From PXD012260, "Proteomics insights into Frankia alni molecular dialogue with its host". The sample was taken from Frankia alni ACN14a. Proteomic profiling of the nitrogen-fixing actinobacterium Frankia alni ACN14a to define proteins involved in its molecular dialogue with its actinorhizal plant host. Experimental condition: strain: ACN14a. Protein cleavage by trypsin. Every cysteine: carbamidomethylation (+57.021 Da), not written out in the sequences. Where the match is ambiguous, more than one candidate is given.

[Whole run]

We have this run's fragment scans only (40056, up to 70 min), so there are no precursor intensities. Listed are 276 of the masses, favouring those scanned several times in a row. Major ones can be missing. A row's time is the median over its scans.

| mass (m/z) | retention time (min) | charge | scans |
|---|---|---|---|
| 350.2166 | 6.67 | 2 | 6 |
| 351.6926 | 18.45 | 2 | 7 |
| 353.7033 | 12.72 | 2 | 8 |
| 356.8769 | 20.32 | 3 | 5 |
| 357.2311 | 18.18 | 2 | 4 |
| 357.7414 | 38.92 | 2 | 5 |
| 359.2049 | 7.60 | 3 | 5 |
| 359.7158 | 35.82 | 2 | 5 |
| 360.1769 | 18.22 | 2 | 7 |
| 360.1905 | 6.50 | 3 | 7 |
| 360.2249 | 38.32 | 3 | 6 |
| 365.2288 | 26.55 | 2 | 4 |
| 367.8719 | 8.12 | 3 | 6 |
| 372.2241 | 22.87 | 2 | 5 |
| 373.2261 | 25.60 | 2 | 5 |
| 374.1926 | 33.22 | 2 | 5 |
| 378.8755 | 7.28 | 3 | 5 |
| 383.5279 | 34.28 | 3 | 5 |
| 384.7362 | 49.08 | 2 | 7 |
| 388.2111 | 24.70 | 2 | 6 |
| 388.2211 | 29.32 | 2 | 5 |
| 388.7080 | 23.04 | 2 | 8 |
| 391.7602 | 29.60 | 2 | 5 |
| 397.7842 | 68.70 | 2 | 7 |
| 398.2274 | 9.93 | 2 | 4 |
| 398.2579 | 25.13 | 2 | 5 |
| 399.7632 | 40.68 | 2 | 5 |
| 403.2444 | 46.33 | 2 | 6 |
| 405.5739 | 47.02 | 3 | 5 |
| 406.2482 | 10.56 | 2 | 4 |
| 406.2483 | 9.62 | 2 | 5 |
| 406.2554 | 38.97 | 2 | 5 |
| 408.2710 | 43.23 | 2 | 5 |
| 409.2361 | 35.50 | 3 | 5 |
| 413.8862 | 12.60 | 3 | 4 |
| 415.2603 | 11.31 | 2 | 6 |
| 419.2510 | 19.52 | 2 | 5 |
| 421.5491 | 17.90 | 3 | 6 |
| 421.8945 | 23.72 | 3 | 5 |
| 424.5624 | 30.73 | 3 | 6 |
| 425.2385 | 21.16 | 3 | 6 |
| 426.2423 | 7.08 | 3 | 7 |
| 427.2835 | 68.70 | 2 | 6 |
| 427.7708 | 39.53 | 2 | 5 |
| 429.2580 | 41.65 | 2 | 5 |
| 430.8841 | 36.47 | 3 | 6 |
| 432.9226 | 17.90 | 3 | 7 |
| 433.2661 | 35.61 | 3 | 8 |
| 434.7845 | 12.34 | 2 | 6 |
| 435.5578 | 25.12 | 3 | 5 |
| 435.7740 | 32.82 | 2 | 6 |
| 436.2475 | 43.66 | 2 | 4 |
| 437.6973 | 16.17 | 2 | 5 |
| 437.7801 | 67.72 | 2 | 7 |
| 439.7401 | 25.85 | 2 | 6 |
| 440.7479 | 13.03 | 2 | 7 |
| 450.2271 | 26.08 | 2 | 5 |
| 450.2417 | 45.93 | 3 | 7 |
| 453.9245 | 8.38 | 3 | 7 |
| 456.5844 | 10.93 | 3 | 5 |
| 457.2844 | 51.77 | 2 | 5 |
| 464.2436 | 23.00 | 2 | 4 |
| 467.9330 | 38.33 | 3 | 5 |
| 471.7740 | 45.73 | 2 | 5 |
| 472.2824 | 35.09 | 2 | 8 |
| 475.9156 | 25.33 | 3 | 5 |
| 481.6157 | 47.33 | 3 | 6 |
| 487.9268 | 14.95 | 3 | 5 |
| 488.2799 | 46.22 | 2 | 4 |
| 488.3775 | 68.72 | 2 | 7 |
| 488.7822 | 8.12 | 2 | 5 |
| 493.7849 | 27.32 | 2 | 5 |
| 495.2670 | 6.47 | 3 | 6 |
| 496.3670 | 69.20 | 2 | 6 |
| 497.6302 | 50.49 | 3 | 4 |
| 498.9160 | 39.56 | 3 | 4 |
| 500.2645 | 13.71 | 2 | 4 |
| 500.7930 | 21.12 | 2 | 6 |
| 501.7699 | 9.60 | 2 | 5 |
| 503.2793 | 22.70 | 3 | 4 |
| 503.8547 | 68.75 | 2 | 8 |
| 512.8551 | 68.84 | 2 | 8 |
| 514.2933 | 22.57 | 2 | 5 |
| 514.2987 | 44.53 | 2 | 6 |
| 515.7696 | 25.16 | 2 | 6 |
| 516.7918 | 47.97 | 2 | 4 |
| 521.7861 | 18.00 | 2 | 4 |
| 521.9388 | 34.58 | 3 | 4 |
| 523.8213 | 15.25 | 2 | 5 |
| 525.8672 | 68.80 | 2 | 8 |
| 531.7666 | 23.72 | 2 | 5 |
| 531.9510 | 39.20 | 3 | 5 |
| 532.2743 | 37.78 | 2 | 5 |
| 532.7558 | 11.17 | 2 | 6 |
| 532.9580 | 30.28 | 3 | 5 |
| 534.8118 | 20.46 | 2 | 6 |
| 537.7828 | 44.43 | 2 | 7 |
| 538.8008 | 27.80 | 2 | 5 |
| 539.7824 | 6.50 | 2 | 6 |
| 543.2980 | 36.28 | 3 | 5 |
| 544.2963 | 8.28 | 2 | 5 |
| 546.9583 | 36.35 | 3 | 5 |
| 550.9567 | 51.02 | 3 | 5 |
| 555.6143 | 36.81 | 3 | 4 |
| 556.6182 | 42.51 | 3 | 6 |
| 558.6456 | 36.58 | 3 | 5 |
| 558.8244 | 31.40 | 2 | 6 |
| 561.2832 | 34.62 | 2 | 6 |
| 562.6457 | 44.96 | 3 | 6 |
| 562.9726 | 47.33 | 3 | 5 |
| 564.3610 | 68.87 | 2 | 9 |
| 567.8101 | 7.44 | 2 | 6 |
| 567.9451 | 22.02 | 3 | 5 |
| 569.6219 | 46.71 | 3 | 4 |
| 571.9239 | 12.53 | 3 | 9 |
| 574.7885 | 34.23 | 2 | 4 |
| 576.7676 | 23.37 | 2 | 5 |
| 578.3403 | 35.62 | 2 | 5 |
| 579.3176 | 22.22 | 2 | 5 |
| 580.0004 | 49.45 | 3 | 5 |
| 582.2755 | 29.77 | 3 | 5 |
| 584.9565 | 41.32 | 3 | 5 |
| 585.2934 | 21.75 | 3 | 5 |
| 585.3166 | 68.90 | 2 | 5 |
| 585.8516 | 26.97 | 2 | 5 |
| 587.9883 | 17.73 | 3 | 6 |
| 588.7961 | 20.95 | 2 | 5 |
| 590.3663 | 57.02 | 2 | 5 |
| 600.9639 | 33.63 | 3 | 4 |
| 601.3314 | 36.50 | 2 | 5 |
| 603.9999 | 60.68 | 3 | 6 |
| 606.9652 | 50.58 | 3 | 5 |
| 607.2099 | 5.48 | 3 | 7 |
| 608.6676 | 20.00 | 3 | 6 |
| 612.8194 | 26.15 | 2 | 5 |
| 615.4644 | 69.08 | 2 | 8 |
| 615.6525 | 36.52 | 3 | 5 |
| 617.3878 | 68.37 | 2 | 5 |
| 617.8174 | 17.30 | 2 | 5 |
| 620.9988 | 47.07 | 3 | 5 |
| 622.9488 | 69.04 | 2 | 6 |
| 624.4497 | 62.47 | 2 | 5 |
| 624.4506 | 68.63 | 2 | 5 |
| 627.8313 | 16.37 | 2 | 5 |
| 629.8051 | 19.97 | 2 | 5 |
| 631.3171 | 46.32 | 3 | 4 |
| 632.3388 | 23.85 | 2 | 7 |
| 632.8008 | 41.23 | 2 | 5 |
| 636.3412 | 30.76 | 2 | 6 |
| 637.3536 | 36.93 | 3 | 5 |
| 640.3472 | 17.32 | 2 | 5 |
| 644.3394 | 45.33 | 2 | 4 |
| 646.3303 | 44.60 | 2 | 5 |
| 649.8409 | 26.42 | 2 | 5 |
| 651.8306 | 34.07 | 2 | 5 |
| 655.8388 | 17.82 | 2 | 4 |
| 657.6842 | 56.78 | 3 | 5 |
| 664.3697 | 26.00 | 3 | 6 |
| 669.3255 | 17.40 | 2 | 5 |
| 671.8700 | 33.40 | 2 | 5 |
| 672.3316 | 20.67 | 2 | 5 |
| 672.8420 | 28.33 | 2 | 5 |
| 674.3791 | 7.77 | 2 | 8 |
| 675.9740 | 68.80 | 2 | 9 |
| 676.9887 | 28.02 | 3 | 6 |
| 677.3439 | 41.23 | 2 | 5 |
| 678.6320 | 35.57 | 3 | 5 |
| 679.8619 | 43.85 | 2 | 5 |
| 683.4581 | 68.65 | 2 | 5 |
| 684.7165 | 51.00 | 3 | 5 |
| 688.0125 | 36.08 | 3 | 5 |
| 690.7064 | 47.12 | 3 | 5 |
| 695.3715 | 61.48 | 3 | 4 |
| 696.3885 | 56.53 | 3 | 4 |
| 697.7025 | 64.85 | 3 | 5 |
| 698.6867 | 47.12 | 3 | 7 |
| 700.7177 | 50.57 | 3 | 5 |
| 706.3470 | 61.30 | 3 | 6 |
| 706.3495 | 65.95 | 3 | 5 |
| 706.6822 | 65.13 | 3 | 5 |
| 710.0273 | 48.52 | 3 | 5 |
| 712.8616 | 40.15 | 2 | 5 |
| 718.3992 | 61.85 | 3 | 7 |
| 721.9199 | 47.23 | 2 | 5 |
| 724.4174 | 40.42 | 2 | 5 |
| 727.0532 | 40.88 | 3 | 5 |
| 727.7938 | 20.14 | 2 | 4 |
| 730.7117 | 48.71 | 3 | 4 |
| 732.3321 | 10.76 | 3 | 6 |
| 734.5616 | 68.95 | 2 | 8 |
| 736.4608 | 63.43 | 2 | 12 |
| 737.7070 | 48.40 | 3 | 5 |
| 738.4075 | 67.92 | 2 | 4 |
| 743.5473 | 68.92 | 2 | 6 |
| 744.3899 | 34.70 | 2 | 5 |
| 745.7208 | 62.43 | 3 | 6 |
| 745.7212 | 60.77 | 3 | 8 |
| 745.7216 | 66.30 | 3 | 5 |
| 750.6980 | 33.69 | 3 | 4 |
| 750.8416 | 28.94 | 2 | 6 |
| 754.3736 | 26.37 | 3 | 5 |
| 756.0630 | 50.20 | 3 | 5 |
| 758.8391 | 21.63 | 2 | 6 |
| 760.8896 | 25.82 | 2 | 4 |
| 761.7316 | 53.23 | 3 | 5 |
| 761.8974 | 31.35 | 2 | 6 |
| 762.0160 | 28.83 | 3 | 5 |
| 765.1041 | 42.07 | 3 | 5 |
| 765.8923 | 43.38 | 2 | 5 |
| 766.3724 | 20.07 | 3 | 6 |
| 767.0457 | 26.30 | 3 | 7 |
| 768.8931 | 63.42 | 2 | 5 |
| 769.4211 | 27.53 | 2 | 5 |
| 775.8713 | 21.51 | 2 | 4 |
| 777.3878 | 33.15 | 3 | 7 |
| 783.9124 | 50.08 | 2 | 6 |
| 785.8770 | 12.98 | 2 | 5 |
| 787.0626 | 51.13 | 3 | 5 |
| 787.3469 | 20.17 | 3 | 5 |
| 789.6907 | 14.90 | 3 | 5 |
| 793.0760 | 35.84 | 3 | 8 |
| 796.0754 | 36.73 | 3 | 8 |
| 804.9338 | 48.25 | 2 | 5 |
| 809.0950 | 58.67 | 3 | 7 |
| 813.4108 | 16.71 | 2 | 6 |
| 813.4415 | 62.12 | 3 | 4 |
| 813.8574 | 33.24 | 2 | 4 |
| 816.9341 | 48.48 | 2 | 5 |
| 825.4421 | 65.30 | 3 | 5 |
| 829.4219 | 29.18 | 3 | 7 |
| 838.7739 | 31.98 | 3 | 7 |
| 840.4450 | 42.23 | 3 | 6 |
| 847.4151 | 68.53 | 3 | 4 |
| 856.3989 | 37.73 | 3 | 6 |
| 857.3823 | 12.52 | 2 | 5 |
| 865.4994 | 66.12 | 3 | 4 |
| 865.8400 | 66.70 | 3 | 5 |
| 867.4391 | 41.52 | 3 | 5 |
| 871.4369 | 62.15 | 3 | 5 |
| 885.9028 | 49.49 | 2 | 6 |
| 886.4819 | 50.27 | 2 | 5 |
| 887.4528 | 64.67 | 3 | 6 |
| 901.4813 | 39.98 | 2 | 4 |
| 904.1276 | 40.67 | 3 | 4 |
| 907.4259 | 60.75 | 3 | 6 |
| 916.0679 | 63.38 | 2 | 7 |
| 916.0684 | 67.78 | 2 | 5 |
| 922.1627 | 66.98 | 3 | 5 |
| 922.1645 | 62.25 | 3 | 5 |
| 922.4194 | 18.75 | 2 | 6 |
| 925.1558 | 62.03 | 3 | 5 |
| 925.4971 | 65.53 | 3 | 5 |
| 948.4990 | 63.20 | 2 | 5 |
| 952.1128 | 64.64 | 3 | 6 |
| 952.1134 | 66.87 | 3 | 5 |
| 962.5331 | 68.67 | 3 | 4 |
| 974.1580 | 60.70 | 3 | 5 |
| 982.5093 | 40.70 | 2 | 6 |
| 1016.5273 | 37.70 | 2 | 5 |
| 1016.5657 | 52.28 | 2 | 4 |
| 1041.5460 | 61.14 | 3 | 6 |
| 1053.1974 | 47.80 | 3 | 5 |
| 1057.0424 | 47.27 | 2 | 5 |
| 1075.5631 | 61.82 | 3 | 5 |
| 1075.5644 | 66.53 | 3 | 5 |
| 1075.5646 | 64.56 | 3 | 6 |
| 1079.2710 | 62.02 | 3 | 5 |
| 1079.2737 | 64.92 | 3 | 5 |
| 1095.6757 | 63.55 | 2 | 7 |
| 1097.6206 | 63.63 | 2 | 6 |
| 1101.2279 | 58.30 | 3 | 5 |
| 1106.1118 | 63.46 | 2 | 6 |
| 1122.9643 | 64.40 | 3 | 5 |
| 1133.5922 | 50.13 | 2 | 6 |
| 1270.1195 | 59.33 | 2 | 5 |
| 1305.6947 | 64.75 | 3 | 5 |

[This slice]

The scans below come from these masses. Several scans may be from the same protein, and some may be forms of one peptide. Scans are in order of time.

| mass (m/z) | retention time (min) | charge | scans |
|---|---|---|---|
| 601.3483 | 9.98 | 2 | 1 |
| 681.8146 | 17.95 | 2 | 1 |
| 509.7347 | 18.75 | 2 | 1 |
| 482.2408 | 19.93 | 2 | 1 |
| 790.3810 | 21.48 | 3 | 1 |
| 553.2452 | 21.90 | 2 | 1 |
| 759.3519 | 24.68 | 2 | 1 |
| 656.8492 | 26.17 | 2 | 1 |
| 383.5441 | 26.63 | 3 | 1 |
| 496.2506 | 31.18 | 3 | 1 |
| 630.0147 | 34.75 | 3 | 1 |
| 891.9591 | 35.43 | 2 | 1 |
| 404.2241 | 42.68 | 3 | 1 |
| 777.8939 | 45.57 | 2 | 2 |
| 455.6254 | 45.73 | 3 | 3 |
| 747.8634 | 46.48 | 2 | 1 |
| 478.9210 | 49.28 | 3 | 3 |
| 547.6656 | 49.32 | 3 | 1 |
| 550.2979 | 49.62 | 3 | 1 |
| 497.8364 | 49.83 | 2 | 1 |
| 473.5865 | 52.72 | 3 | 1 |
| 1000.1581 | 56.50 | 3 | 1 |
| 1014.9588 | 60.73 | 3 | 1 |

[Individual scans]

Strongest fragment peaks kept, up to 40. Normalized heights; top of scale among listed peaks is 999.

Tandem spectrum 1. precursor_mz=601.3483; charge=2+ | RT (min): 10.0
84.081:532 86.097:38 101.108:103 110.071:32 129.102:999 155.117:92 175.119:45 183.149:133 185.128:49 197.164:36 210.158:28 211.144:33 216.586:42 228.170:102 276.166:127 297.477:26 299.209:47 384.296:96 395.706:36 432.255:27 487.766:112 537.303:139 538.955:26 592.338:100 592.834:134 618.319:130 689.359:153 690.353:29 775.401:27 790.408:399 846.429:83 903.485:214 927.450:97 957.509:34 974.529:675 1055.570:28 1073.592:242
Annotation: 84.081: immonium K-NH3; 86.097: immonium L/I; 101.108: a1; 129.102: y1-H2O; 185.128: int AL; 210.158: b2-H2O; 211.144: b2-NH3; 228.170: b2; 299.209: b3; 395.706: y7²⁺; 432.255: y3; 487.766: y9²⁺; 537.303: y10²⁺; 592.338: prec-H2O²⁺; 592.834: prec-NH3²⁺; 618.319: y5; 689.359: y6; 790.408: y7; 903.485: y8; 957.509: y9-NH3; 974.529: y9; 1055.570: b10; 1073.592: y10
Proposed peptide: KVALTAGEREK 99%

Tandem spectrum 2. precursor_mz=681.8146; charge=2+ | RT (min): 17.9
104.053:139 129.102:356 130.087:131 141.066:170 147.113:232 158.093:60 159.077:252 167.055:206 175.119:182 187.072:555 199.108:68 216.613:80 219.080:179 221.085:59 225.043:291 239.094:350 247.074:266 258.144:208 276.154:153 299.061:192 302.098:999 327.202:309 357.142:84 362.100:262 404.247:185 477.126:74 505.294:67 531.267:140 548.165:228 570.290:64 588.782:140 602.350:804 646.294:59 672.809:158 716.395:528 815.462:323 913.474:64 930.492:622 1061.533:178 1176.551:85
Annotation: 104.053: immonium M; 129.102: y1-H2O; 130.087: y1-NH3; 147.113: y1; 159.077: a2; 187.072: b2; 199.108: int PT; 219.080: int DM-CO; 247.074: int DM; 258.144: y2-H2O; 276.154: y2; 302.098: b3; 327.202: int PTK; 362.100: int DDM; 404.247: y3; 477.126: int DDMD; 505.294: y4; 531.267: y9²⁺; 548.165: b5; 588.782: y10²⁺; 602.350: y5; 646.294: y11²⁺; 672.809: prec-H2O²⁺; 716.395: y6; 815.462: y7; 930.492: y8; 1061.533: y9; 1176.551: y10
Proposed peptide: ADDMDVNPTKEK 99%

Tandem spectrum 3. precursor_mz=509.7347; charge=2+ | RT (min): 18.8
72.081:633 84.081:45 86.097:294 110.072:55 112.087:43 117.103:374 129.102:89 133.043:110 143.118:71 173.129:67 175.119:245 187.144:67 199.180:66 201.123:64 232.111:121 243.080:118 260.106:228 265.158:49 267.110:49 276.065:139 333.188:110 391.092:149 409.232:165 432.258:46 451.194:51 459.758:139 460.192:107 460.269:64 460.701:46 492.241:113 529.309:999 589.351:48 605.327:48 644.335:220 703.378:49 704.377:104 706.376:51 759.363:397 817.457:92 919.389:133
Annotation: 72.081: immonium V; 112.087: immonium R-NH3; 133.043: immonium C(cam); 175.119: y1; 232.111: a2; 260.106: b2; 265.158: y5²⁺; 276.065: int CD; 333.188: y3; 391.092: int CDD; 432.258: y4; 451.194: y8-H2O²⁺; 529.309: y5; 644.335: y6; 759.363: y7; 919.389: y8
Proposed peptide: VCDDPVSAR 99%

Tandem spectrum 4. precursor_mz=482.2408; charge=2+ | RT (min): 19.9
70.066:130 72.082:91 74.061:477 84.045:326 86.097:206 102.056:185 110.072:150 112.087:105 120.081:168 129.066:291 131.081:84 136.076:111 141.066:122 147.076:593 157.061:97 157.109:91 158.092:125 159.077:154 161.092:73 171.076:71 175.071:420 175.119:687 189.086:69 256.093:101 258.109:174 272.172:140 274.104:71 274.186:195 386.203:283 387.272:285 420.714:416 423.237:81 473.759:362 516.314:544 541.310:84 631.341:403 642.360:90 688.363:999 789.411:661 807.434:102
Annotation: 72.082: immonium V; 74.061: immonium T; 84.045: immonium E-H2O; 86.097: immonium L/I; 102.056: immonium E; 112.087: immonium R-NH3; 131.081: int TG-CO; 141.066: int TG-H2O; 147.076: a2; 157.061: b2-H2O; 157.109: y1-H2O; 158.092: y1-NH3; 159.077: int TG; 161.092: int ST-CO; 171.076: int ST-H2O; 175.071: b2; 175.119: y1; 189.086: int ST; 256.093: int TGD-H2O; 258.109: b3-H2O; 274.104: int TGD; 274.186: y2; 386.203: y7-H2O²⁺; 387.272: y3; 516.314: y4; 631.341: y5; 688.363: y6; 789.411: y7
Proposed peptide: SSTGDELVR 99%

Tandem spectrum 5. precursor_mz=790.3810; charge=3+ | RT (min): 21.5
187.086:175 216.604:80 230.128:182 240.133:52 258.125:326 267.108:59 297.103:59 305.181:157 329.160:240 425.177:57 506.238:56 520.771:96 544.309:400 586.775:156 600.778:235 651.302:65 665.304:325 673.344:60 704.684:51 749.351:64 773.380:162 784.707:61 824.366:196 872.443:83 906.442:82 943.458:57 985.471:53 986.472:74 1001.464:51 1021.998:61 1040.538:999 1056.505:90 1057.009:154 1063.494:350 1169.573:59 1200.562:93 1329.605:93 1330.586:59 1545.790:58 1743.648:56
Annotation: 230.128: a2; 240.133: int PAA; 258.125: b2; 267.108: int HE; 305.181: y3; 329.160: b3; 425.177: int SAHE; 506.238: int PAAHE; 520.771: y11²⁺; 544.309: y6; 600.778: b12²⁺; 665.304: b13²⁺; 673.344: y7; 749.351: b15²⁺; 773.380: y16²⁺; 784.707: prec-NH3³⁺; 824.366: b8; 872.443: y9; 906.442: y18²⁺; 985.471: y20²⁺; 1040.538: y11; 1056.505: y22²⁺; 1057.009: y22²⁺ M+1; 1063.494: b11; 1169.573: y12; 1200.562: b12; 1329.605: b13; 1545.790: y16
Proposed peptide: AWAASAHEPAAHEPAAQEPAASAK 99%

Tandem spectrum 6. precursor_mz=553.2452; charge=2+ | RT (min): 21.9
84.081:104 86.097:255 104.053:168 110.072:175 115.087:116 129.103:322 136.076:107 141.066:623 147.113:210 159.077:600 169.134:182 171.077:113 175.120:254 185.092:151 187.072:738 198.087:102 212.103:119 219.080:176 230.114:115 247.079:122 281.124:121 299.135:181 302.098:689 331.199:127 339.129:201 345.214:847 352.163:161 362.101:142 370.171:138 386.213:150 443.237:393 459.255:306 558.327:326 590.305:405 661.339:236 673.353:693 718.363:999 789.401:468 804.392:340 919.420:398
Compared with scan 2, this peptide measures about 257.14 Da lighter. Recurring here: that scan's b2, b3 and y1. Moved by the same mass: scan 2's y5 to 345.214 (y3 here), y6 to 459.255 (y4 here), y7 to 558.327 (y5 here), y8 to 673.353 (y6 here), y9 to 804.392 (y7 here).
Annotation: 84.081: immonium K-NH3; 104.053: immonium M; 129.103: y1-H2O; 147.113: y1; 159.077: a2; 187.072: b2; 212.103: int NP; 302.098: b3; 345.214: y3; 362.101: int DDM; 459.255: y4; 558.327: y5; 673.353: y6; 804.392: y7; 919.420: y8
Proposed peptide: ADDMDVNPTK 99%
Likely interfering peptide: GGTTAGAFGPGGR, 2+, precursor 553.27. Ions: 175.120: y1; 386.213: y4; 443.237: y5; 590.305: y6; 661.339: y7; 718.363: y8; 789.401: y9

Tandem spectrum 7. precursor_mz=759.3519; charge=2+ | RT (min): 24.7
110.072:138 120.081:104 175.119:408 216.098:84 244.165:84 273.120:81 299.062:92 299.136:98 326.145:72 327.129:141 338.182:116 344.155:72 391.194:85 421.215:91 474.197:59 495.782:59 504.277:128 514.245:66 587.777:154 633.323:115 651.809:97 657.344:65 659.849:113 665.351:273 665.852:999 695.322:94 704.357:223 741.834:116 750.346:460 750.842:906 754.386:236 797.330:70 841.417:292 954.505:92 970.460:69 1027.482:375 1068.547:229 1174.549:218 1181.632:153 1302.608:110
Annotation: 110.072: immonium H; 120.081: immonium F; 175.119: y1; 216.098: b2; 273.120: b3; 326.145: b4-H2O; 327.129: b4-NH3; 344.155: b4; 391.194: y3; 421.215: y7²⁺; 474.197: b5-NH3; 504.277: y4; 514.245: y9²⁺; 587.777: y10²⁺; 633.323: y5; 651.809: y12²⁺; 695.322: y13²⁺; 704.357: y6; 750.346: prec-H2O²⁺; 750.842: prec-NH3²⁺; 797.330: b8-NH3; 841.417: y7; 970.460: y8; 1027.482: y9; 1174.549: y10; 1302.608: y12
Proposed peptide: QSGAFGEHAELTDR 99%
Likely interfering peptide: VTHLNSLPQGAPER, 2+, precursor 759.91. Ions: 338.182: b3; 754.386: y7; 954.505: y9; 1068.547: y10; 1181.632: y11

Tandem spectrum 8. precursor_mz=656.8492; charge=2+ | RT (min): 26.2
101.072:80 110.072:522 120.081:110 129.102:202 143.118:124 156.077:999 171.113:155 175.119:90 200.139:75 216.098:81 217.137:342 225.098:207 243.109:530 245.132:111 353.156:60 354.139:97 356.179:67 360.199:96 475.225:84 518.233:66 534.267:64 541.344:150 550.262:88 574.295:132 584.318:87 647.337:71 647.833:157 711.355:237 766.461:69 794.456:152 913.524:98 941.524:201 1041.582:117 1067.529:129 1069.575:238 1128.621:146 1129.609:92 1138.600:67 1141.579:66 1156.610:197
Annotation: 175.119: y1; 360.199: y4; 475.225: y5; 1069.575: y11; 1138.600: b12; 1156.610: y12
Proposed peptide: RSVVLDPADAGGR 40%

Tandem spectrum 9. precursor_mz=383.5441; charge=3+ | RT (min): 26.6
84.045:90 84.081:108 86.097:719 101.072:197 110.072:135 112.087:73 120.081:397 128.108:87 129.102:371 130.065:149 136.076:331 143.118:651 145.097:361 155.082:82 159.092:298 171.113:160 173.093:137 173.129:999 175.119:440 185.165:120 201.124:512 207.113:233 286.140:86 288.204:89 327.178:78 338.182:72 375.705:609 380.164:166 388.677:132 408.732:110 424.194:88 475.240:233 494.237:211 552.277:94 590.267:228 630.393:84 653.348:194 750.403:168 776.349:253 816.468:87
Annotation: 84.045: immonium Q-NH3; 86.097: immonium L/I; 101.072: immonium Q; 110.072: immonium H; 112.087: immonium R-NH3; 143.118: a2; 171.113: b2; 175.119: y1; 286.140: b3; 327.178: y6²⁺; 375.705: y7²⁺; 653.348: y6; 750.403: y7
Proposed peptide: GLDIPGGHVQR 99%

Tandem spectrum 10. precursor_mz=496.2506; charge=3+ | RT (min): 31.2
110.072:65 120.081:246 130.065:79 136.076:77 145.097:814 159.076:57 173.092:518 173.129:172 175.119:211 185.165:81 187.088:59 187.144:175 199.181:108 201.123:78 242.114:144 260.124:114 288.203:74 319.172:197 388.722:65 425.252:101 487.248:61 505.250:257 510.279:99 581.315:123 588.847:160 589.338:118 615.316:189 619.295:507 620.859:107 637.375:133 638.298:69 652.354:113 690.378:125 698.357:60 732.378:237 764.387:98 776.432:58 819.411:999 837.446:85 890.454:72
Annotation: 175.119: y1; 505.250: b10-H2O²⁺; 615.316: y12²⁺
Proposed peptide: AWAGGLDRAEAVDR 45%
Likely interfering peptide: RGPAQAAFTTAELR, 3+, precursor 496.93. Ions: 288.203: y2; 510.279: b5; 581.315: b6; 652.354: b7; 690.378: y6; 837.446: y7

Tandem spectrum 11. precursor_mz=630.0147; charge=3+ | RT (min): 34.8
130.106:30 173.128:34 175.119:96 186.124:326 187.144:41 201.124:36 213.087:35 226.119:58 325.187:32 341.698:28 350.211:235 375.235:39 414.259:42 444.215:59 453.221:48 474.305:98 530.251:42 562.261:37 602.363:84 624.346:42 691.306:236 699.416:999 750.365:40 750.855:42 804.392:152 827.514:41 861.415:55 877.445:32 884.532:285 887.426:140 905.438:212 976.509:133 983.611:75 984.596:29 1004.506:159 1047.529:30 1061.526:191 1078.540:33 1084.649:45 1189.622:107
Annotation: 173.128: int TV-CO; 175.119: y1; 186.124: int GK; 201.124: int TV; 226.119: int PQ; 325.187: int PQV; 341.698: y6-NH3²⁺; 350.211: y6²⁺; 375.235: y3; 414.259: y7²⁺; 444.215: b7-H2O²⁺; 453.221: b7²⁺; 474.305: y4; 562.261: b4; 602.363: y5; 624.346: prec-NH3³⁺; 691.306: b5; 699.416: y6; 804.392: b6; 827.514: y7; 877.445: a7; 884.532: y8; 887.426: b7-H2O; 905.438: b7; 976.509: a8; 1004.506: b8; 1061.526: b9; 1084.649: y10; 1189.622: b10
Proposed peptide: REEFELTVGKPQVVTR 99%

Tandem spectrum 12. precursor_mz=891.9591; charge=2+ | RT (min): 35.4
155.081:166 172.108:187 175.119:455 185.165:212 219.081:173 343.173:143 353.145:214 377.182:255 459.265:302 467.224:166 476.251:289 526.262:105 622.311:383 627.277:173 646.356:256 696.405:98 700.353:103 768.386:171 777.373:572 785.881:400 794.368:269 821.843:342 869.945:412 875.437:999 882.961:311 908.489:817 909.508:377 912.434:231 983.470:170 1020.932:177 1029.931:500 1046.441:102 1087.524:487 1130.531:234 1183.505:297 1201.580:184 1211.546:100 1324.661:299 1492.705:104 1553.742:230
Annotation: 175.119: y1; 185.165: a2; 343.173: y3-NH3; 459.265: y4; 622.311: y10²⁺; 696.405: b6; 777.373: y13-NH3²⁺; 785.881: y13²⁺; 875.437: y7; 882.961: prec-H2O²⁺; 908.489: b8; 1087.524: y9; 1324.661: b11; 1553.742: y13-NH3
Proposed peptide: VLPTERPDTWEVQGR 90%

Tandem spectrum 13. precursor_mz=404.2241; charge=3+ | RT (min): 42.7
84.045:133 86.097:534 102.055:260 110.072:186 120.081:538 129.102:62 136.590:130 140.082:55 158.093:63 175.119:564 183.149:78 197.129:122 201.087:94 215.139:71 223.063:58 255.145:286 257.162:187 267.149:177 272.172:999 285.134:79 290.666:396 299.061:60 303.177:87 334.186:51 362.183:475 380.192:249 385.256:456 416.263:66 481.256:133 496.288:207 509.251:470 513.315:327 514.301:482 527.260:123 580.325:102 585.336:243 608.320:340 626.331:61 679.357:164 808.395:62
Annotation: 84.045: immonium E-H2O; 86.097: immonium L/I; 102.055: a1; 110.072: immonium H; 120.081: immonium F; 136.590: y2²⁺; 158.093: y1-NH3; 175.119: y1; 201.087: int AE; 215.139: a2; 255.145: y2-NH3; 272.172: y2; 285.134: int HF; 362.183: b3-H2O; 380.192: b3; 385.256: y3; 496.288: y4-H2O; 509.251: b4-H2O; 514.301: y4; 527.260: b4; 585.336: y5; 608.320: b5-H2O; 626.331: b5; 679.357: b6-H2O; 808.395: b7-H2O
Proposed peptide: EIHFVAELPR 99%

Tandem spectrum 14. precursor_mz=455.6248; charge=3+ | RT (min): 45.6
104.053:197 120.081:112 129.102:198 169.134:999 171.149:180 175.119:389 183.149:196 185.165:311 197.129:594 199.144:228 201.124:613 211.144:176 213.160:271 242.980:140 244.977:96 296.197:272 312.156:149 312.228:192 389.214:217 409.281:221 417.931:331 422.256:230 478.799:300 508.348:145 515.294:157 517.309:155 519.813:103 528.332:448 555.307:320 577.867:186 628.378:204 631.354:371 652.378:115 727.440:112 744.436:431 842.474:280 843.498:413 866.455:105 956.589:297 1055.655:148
Annotation: 169.134: int PV-CO; 171.149: int VV-CO; 175.119: y1; 183.149: a2; 185.165: int VL-CO; 197.129: int PV; 199.144: int VV; 211.144: b2; 213.160: int VL; 296.197: int PVV; 312.228: int VVL; 389.214: y3; 409.281: b4; 417.931: y11³⁺; 422.256: y7²⁺; 478.799: y8²⁺; 508.348: int PVVLV; 517.309: y4; 528.332: y9²⁺; 577.867: y10²⁺; 631.354: y5; 744.436: y6; 843.498: y7; 956.589: y8; 1055.655: y9
Proposed peptide: LPVVLVINKVDR 99%

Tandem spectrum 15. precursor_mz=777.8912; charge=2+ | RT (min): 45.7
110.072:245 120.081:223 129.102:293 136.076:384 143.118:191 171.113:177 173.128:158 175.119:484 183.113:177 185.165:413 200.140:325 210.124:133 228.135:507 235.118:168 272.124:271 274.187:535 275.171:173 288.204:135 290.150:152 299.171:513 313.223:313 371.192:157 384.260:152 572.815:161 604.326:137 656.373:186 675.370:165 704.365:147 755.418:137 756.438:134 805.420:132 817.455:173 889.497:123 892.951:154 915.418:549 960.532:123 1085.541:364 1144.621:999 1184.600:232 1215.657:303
Annotation: 175.119: y1; 272.124: b3; 299.171: int LGQ; 371.192: b4; 704.365: y14-H2O²⁺; 915.418: y8; 1184.600: y11
Proposed peptide: EAAVVGLPDDDLGQR 90%
Likely interfering peptide: IGGIAPSATLAVDATAK, 2+, precursor 778.44. Ions: 171.113: b2; 228.135: b3; 604.326: y6; 675.370: y7; 889.497: y9; 960.532: y10; 1144.621: y12; 1215.657: y13

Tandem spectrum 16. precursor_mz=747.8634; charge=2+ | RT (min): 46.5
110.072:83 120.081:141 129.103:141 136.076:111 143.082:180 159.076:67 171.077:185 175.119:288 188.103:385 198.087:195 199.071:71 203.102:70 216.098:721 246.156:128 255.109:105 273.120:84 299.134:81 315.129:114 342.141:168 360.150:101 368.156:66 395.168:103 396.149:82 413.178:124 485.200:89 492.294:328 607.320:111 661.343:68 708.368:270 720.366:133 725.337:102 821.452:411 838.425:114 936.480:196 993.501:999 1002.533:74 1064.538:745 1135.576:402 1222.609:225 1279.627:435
Annotation: 120.081: immonium F; 143.082: int AA; 159.076: int TG; 175.119: y1; 188.103: a2; 198.087: b2-H2O; 199.071: b2-NH3; 216.098: b2; 246.156: y2; 255.109: b3-H2O; 273.120: b3; 315.129: int AAGD; 342.141: b4-H2O; 360.150: b4; 413.178: b5-H2O; 485.200: b6-NH3; 492.294: y4; 607.320: y5; 708.368: y6; 821.452: y7; 936.480: y8; 993.501: y9; 1064.538: y10; 1135.576: y11; 1222.609: y12; 1279.627: y13
Proposed peptide: NTGSAAGDLTDFVAR 99%

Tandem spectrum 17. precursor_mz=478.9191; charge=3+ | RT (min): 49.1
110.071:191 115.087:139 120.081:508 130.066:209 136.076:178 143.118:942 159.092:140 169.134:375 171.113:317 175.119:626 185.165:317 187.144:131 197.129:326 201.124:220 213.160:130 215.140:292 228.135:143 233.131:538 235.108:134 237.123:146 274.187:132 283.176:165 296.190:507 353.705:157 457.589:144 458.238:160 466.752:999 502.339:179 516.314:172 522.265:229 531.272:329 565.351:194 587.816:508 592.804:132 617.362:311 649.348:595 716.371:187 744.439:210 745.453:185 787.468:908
Annotation: 120.081: immonium F; 175.119: y1; 197.129: b2-CH4SO; 233.131: a2; 296.190: y4²⁺; 353.705: y5²⁺; 457.589: prec-CH4SO³⁺; 458.238: y7-NH3²⁺; 466.752: y7²⁺; 522.265: y8-H2O²⁺; 531.272: y8²⁺; 587.816: y9²⁺
Proposed peptide: M(ox)LIEPEDFLRR 99%
Likely interfering peptide: AVGIDLLTR, 2+, precursor 479.29. Ions: 171.113: b2; 228.135: b3; 502.339: y4; 617.362: y5; 787.468: y7

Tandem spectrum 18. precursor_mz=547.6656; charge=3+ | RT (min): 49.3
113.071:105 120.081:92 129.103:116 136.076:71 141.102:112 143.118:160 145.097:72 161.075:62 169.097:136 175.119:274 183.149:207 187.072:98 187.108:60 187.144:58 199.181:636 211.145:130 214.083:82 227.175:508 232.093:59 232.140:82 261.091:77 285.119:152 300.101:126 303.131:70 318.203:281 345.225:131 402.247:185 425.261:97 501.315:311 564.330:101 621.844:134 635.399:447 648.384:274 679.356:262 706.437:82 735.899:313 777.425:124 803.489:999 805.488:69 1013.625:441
Annotation: 141.102: int AP-CO; 169.097: int AP; 175.119: y1; 183.149: int PL-CO; 187.108: int VS; 199.181: a2; 211.145: int PL; 214.083: int SGS-H2O; 227.175: b2; 232.093: int SGS; 303.131: int SGSA; 318.203: y5²⁺; 402.247: y7²⁺; 425.261: y3; 635.399: y5; 706.437: y6; 803.489: y7; 1013.625: y9
Proposed peptide: LLVSGSAPLPAPILHR 90%

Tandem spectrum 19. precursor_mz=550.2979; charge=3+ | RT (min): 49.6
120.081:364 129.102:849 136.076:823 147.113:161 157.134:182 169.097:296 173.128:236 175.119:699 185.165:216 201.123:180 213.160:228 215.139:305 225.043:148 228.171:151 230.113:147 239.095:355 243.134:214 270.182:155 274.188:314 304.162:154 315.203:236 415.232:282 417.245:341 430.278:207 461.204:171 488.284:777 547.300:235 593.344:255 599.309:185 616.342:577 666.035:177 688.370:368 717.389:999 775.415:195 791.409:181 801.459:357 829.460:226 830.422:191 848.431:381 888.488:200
Annotation: 173.128: int IS-CO; 175.119: y1; 201.123: int IS; 215.139: int LE-CO; 228.171: b2; 230.113: int TQ; 243.134: int LE; 304.162: y2; 417.245: y3; 461.204: int ISEM; 488.284: y4; 599.309: y5-NH3; 616.342: y5; 688.370: b6; 717.389: y6; 775.415: y13²⁺; 801.459: b7; 830.422: y7-H2O; 848.431: y7
Proposed peptide: VKISEMLMTQALER 99%

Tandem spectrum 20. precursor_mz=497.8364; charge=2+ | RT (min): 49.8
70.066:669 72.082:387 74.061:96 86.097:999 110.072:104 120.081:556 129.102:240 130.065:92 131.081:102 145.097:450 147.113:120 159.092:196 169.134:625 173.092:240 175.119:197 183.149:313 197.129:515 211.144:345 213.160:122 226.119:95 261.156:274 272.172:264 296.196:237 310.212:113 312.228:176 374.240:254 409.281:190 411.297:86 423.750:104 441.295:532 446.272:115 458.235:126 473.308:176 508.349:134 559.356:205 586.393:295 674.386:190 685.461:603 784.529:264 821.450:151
Against scan 14, this peptide measures about 370.19 Da lighter. The peaks in common include that scan's b2 and b4. Shifted by that mass: scan 14's y4 to 147.113 (y1 here), y5 to 261.156 (y2 here), y6 to 374.240 (y3 here), y7 to 473.308 (y4 here), y8 to 586.393 (y5 here).
Annotation: 70.066: immonium P; 72.082: immonium V; 86.097: immonium L/I; 129.102: y1-H2O; 147.113: y1; 169.134: int PV-CO; 183.149: a2; 197.129: int PV; 211.144: b2; 213.160: int VL; 261.156: y2; 296.196: int PVV; 310.212: b3; 312.228: int VVL; 374.240: y3; 409.281: b4; 411.297: int VVLV; 441.295: y8²⁺; 473.308: y4; 508.349: int PVVLV; 586.393: y5; 685.461: y6; 784.529: y7
Proposed peptide: LPVVLVINK 99%
Likely interfering peptide: TAFDLASLR, 2+, precursor 497.27. Ions: 173.092: b2; 175.119: y1; 446.272: y4; 559.356: y5; 674.386: y6; 821.450: y7

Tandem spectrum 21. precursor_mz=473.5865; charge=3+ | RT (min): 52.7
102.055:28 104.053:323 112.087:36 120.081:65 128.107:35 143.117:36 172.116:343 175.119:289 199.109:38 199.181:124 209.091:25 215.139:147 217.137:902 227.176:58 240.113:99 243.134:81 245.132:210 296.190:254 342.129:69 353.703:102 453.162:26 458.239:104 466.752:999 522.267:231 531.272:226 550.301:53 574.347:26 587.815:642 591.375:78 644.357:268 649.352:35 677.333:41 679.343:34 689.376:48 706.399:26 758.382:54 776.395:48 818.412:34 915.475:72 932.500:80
Compared with scan 17, the neutral mass is about 16.00 Da lighter. Recurring here: scan 17's y1, y4²⁺, y5²⁺, y7²⁺, y8²⁺ and y9²⁺.
Annotation: 102.055: immonium E; 104.053: immonium M; 112.087: immonium R-NH3; 120.081: immonium F; 175.119: y1; 199.181: int LI-CO; 215.139: int IE-CO; 217.137: a2; 227.176: int LI; 243.134: int IE; 245.132: b2; 296.190: y4²⁺; 342.129: int PED; 353.703: y5²⁺; 458.239: y7-NH3²⁺; 466.752: y7²⁺; 522.267: y8-H2O²⁺; 531.272: y8²⁺; 574.347: y4-NH3; 587.815: y9²⁺; 591.375: y4; 644.357: y10²⁺; 689.376: y5-NH3; 706.399: y5; 758.382: int PEDFLR; 818.412: y6-NH3; 915.475: y7-NH3; 932.500: y7
Proposed peptide: MLIEPEDFLRR 99%

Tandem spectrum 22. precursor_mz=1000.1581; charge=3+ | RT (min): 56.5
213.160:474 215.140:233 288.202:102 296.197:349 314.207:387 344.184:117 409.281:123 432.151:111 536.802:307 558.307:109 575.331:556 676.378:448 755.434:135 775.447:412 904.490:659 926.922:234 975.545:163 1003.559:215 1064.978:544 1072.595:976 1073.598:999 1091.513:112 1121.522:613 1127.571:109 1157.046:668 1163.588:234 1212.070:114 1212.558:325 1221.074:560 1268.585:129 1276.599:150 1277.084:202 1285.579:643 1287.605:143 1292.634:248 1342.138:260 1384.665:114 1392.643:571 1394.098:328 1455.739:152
Annotation: 213.160: b2; 215.140: int LT; 296.197: b3-H2O; 314.207: b3; 344.184: int TLE; 409.281: b4-H2O; 558.307: y5-NH3; 575.331: y5; 676.378: y6; 755.434: b7; 775.447: y7; 904.490: y8; 926.922: y15²⁺; 1003.559: y9; 1064.978: y17²⁺; 1121.522: y18²⁺; 1157.046: y19²⁺; 1163.588: y10; 1212.070: y20-H2O²⁺; 1212.558: y20-NH3²⁺; 1221.074: y20²⁺; 1277.084: y21-NH3²⁺; 1285.579: y21²⁺; 1292.634: y11; 1342.138: y22²⁺; 1392.643: y23²⁺
Proposed peptide: VLTLEQALEFCREDECVEVTPGFVR as its M+2 isotope 99%

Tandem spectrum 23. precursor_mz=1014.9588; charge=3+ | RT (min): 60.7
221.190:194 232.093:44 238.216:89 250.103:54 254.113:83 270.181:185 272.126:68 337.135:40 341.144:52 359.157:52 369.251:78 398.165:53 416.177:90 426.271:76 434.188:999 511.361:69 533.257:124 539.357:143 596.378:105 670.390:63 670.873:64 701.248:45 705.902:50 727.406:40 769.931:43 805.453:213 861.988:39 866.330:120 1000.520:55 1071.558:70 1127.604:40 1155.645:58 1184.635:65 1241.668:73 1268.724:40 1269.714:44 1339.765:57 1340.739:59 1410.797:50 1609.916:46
Annotation: none made
Proposed peptide: not identified

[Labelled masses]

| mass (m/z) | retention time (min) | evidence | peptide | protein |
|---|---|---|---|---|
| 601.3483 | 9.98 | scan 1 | KVALTAGEREK | typA |
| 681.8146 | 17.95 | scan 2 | ADDMDVNPTKEK | typA |
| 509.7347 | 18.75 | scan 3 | VCDDPVSAR | Fatty acid synthase (Acyl-CoA synthase) (Q0RG30) |
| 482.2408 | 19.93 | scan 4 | SSTGDELVR | typA |
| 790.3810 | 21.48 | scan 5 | AWAASAHEPAAHEPAAQEPAASAK | Formyl-CoA transferase (Q0RK21) |
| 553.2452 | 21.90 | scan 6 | ADDMDVNPTK | typA |
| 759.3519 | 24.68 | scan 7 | QSGAFGEHAELTDR | typA |
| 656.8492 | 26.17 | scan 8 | RSVVLDPADAGGR (only a guess) | Formyl-CoA transferase (Q0RK21), if the peptide is right |
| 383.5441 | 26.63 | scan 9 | GLDIPGGHVQR | Nudix hydrolase (Q0RQK6) |
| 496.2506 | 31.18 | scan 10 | AWAGGLDRAEAVDR (only a guess) | Formyl-CoA transferase (Q0RK21), if the peptide is right |
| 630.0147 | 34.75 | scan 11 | REEFELTVGKPQVVTR | typA |
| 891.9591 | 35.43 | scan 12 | VLPTERPDTWEVQGR | typA |
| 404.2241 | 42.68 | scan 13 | EIHFVAELPR | Fatty acid synthase (Acyl-CoA synthase) (Q0RG30) |
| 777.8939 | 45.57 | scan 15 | EAAVVGLPDDDLGQR | Fatty acid synthase (Acyl-CoA synthase) (Q0RG30) |
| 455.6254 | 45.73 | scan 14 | LPVVLVINKVDR | typA |
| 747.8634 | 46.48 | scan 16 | NTGSAAGDLTDFVAR | Fatty acid synthase (Acyl-CoA synthase) (Q0RG30) |
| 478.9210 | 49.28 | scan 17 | M(ox)LIEPEDFLRR | Nudix hydrolase (Q0RQK6) |
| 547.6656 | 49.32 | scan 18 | LLVSGSAPLPAPILHR | Fatty acid synthase (Acyl-CoA synthase) (Q0RG30) |
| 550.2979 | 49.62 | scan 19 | VKISEMLMTQALER | typA |
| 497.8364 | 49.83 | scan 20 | LPVVLVINK | typA |
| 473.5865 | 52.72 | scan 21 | MLIEPEDFLRR | Nudix hydrolase (Q0RQK6) |
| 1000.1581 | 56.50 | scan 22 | VLTLEQALEFCREDECVEVTPGFVR as its M+2 isotope | typA |
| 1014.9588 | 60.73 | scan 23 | unknown | - |

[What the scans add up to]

- Scans 1, 2, 4, 6, 7, 11, 12, 14, 19, 20 and 22: 11 peptides of Large ribosomal subunit assembly factor BipA (typA, Q0RCR8). These scans cover residues 30-43, 123-134, 256-269, 354-368, 382-397, 536-547, 554-562, 568-592 and 595-605 of its 611 residues.
- Scans 3, 13, 15, 16 and 18: 5 peptides of Fatty acid synthase (Acyl-CoA synthase) (FRAAL4918, Q0RG30). These scans cover residues 240-248, 255-270, 412-426, 442-456 and 466-475 of its 492 residues.
- Scans 9, 17 and 21: 2 peptides of Nudix hydrolase (FRAAL1512, Q0RQK6). These scans cover residues 18-28 and 94-104 of its 127 residues.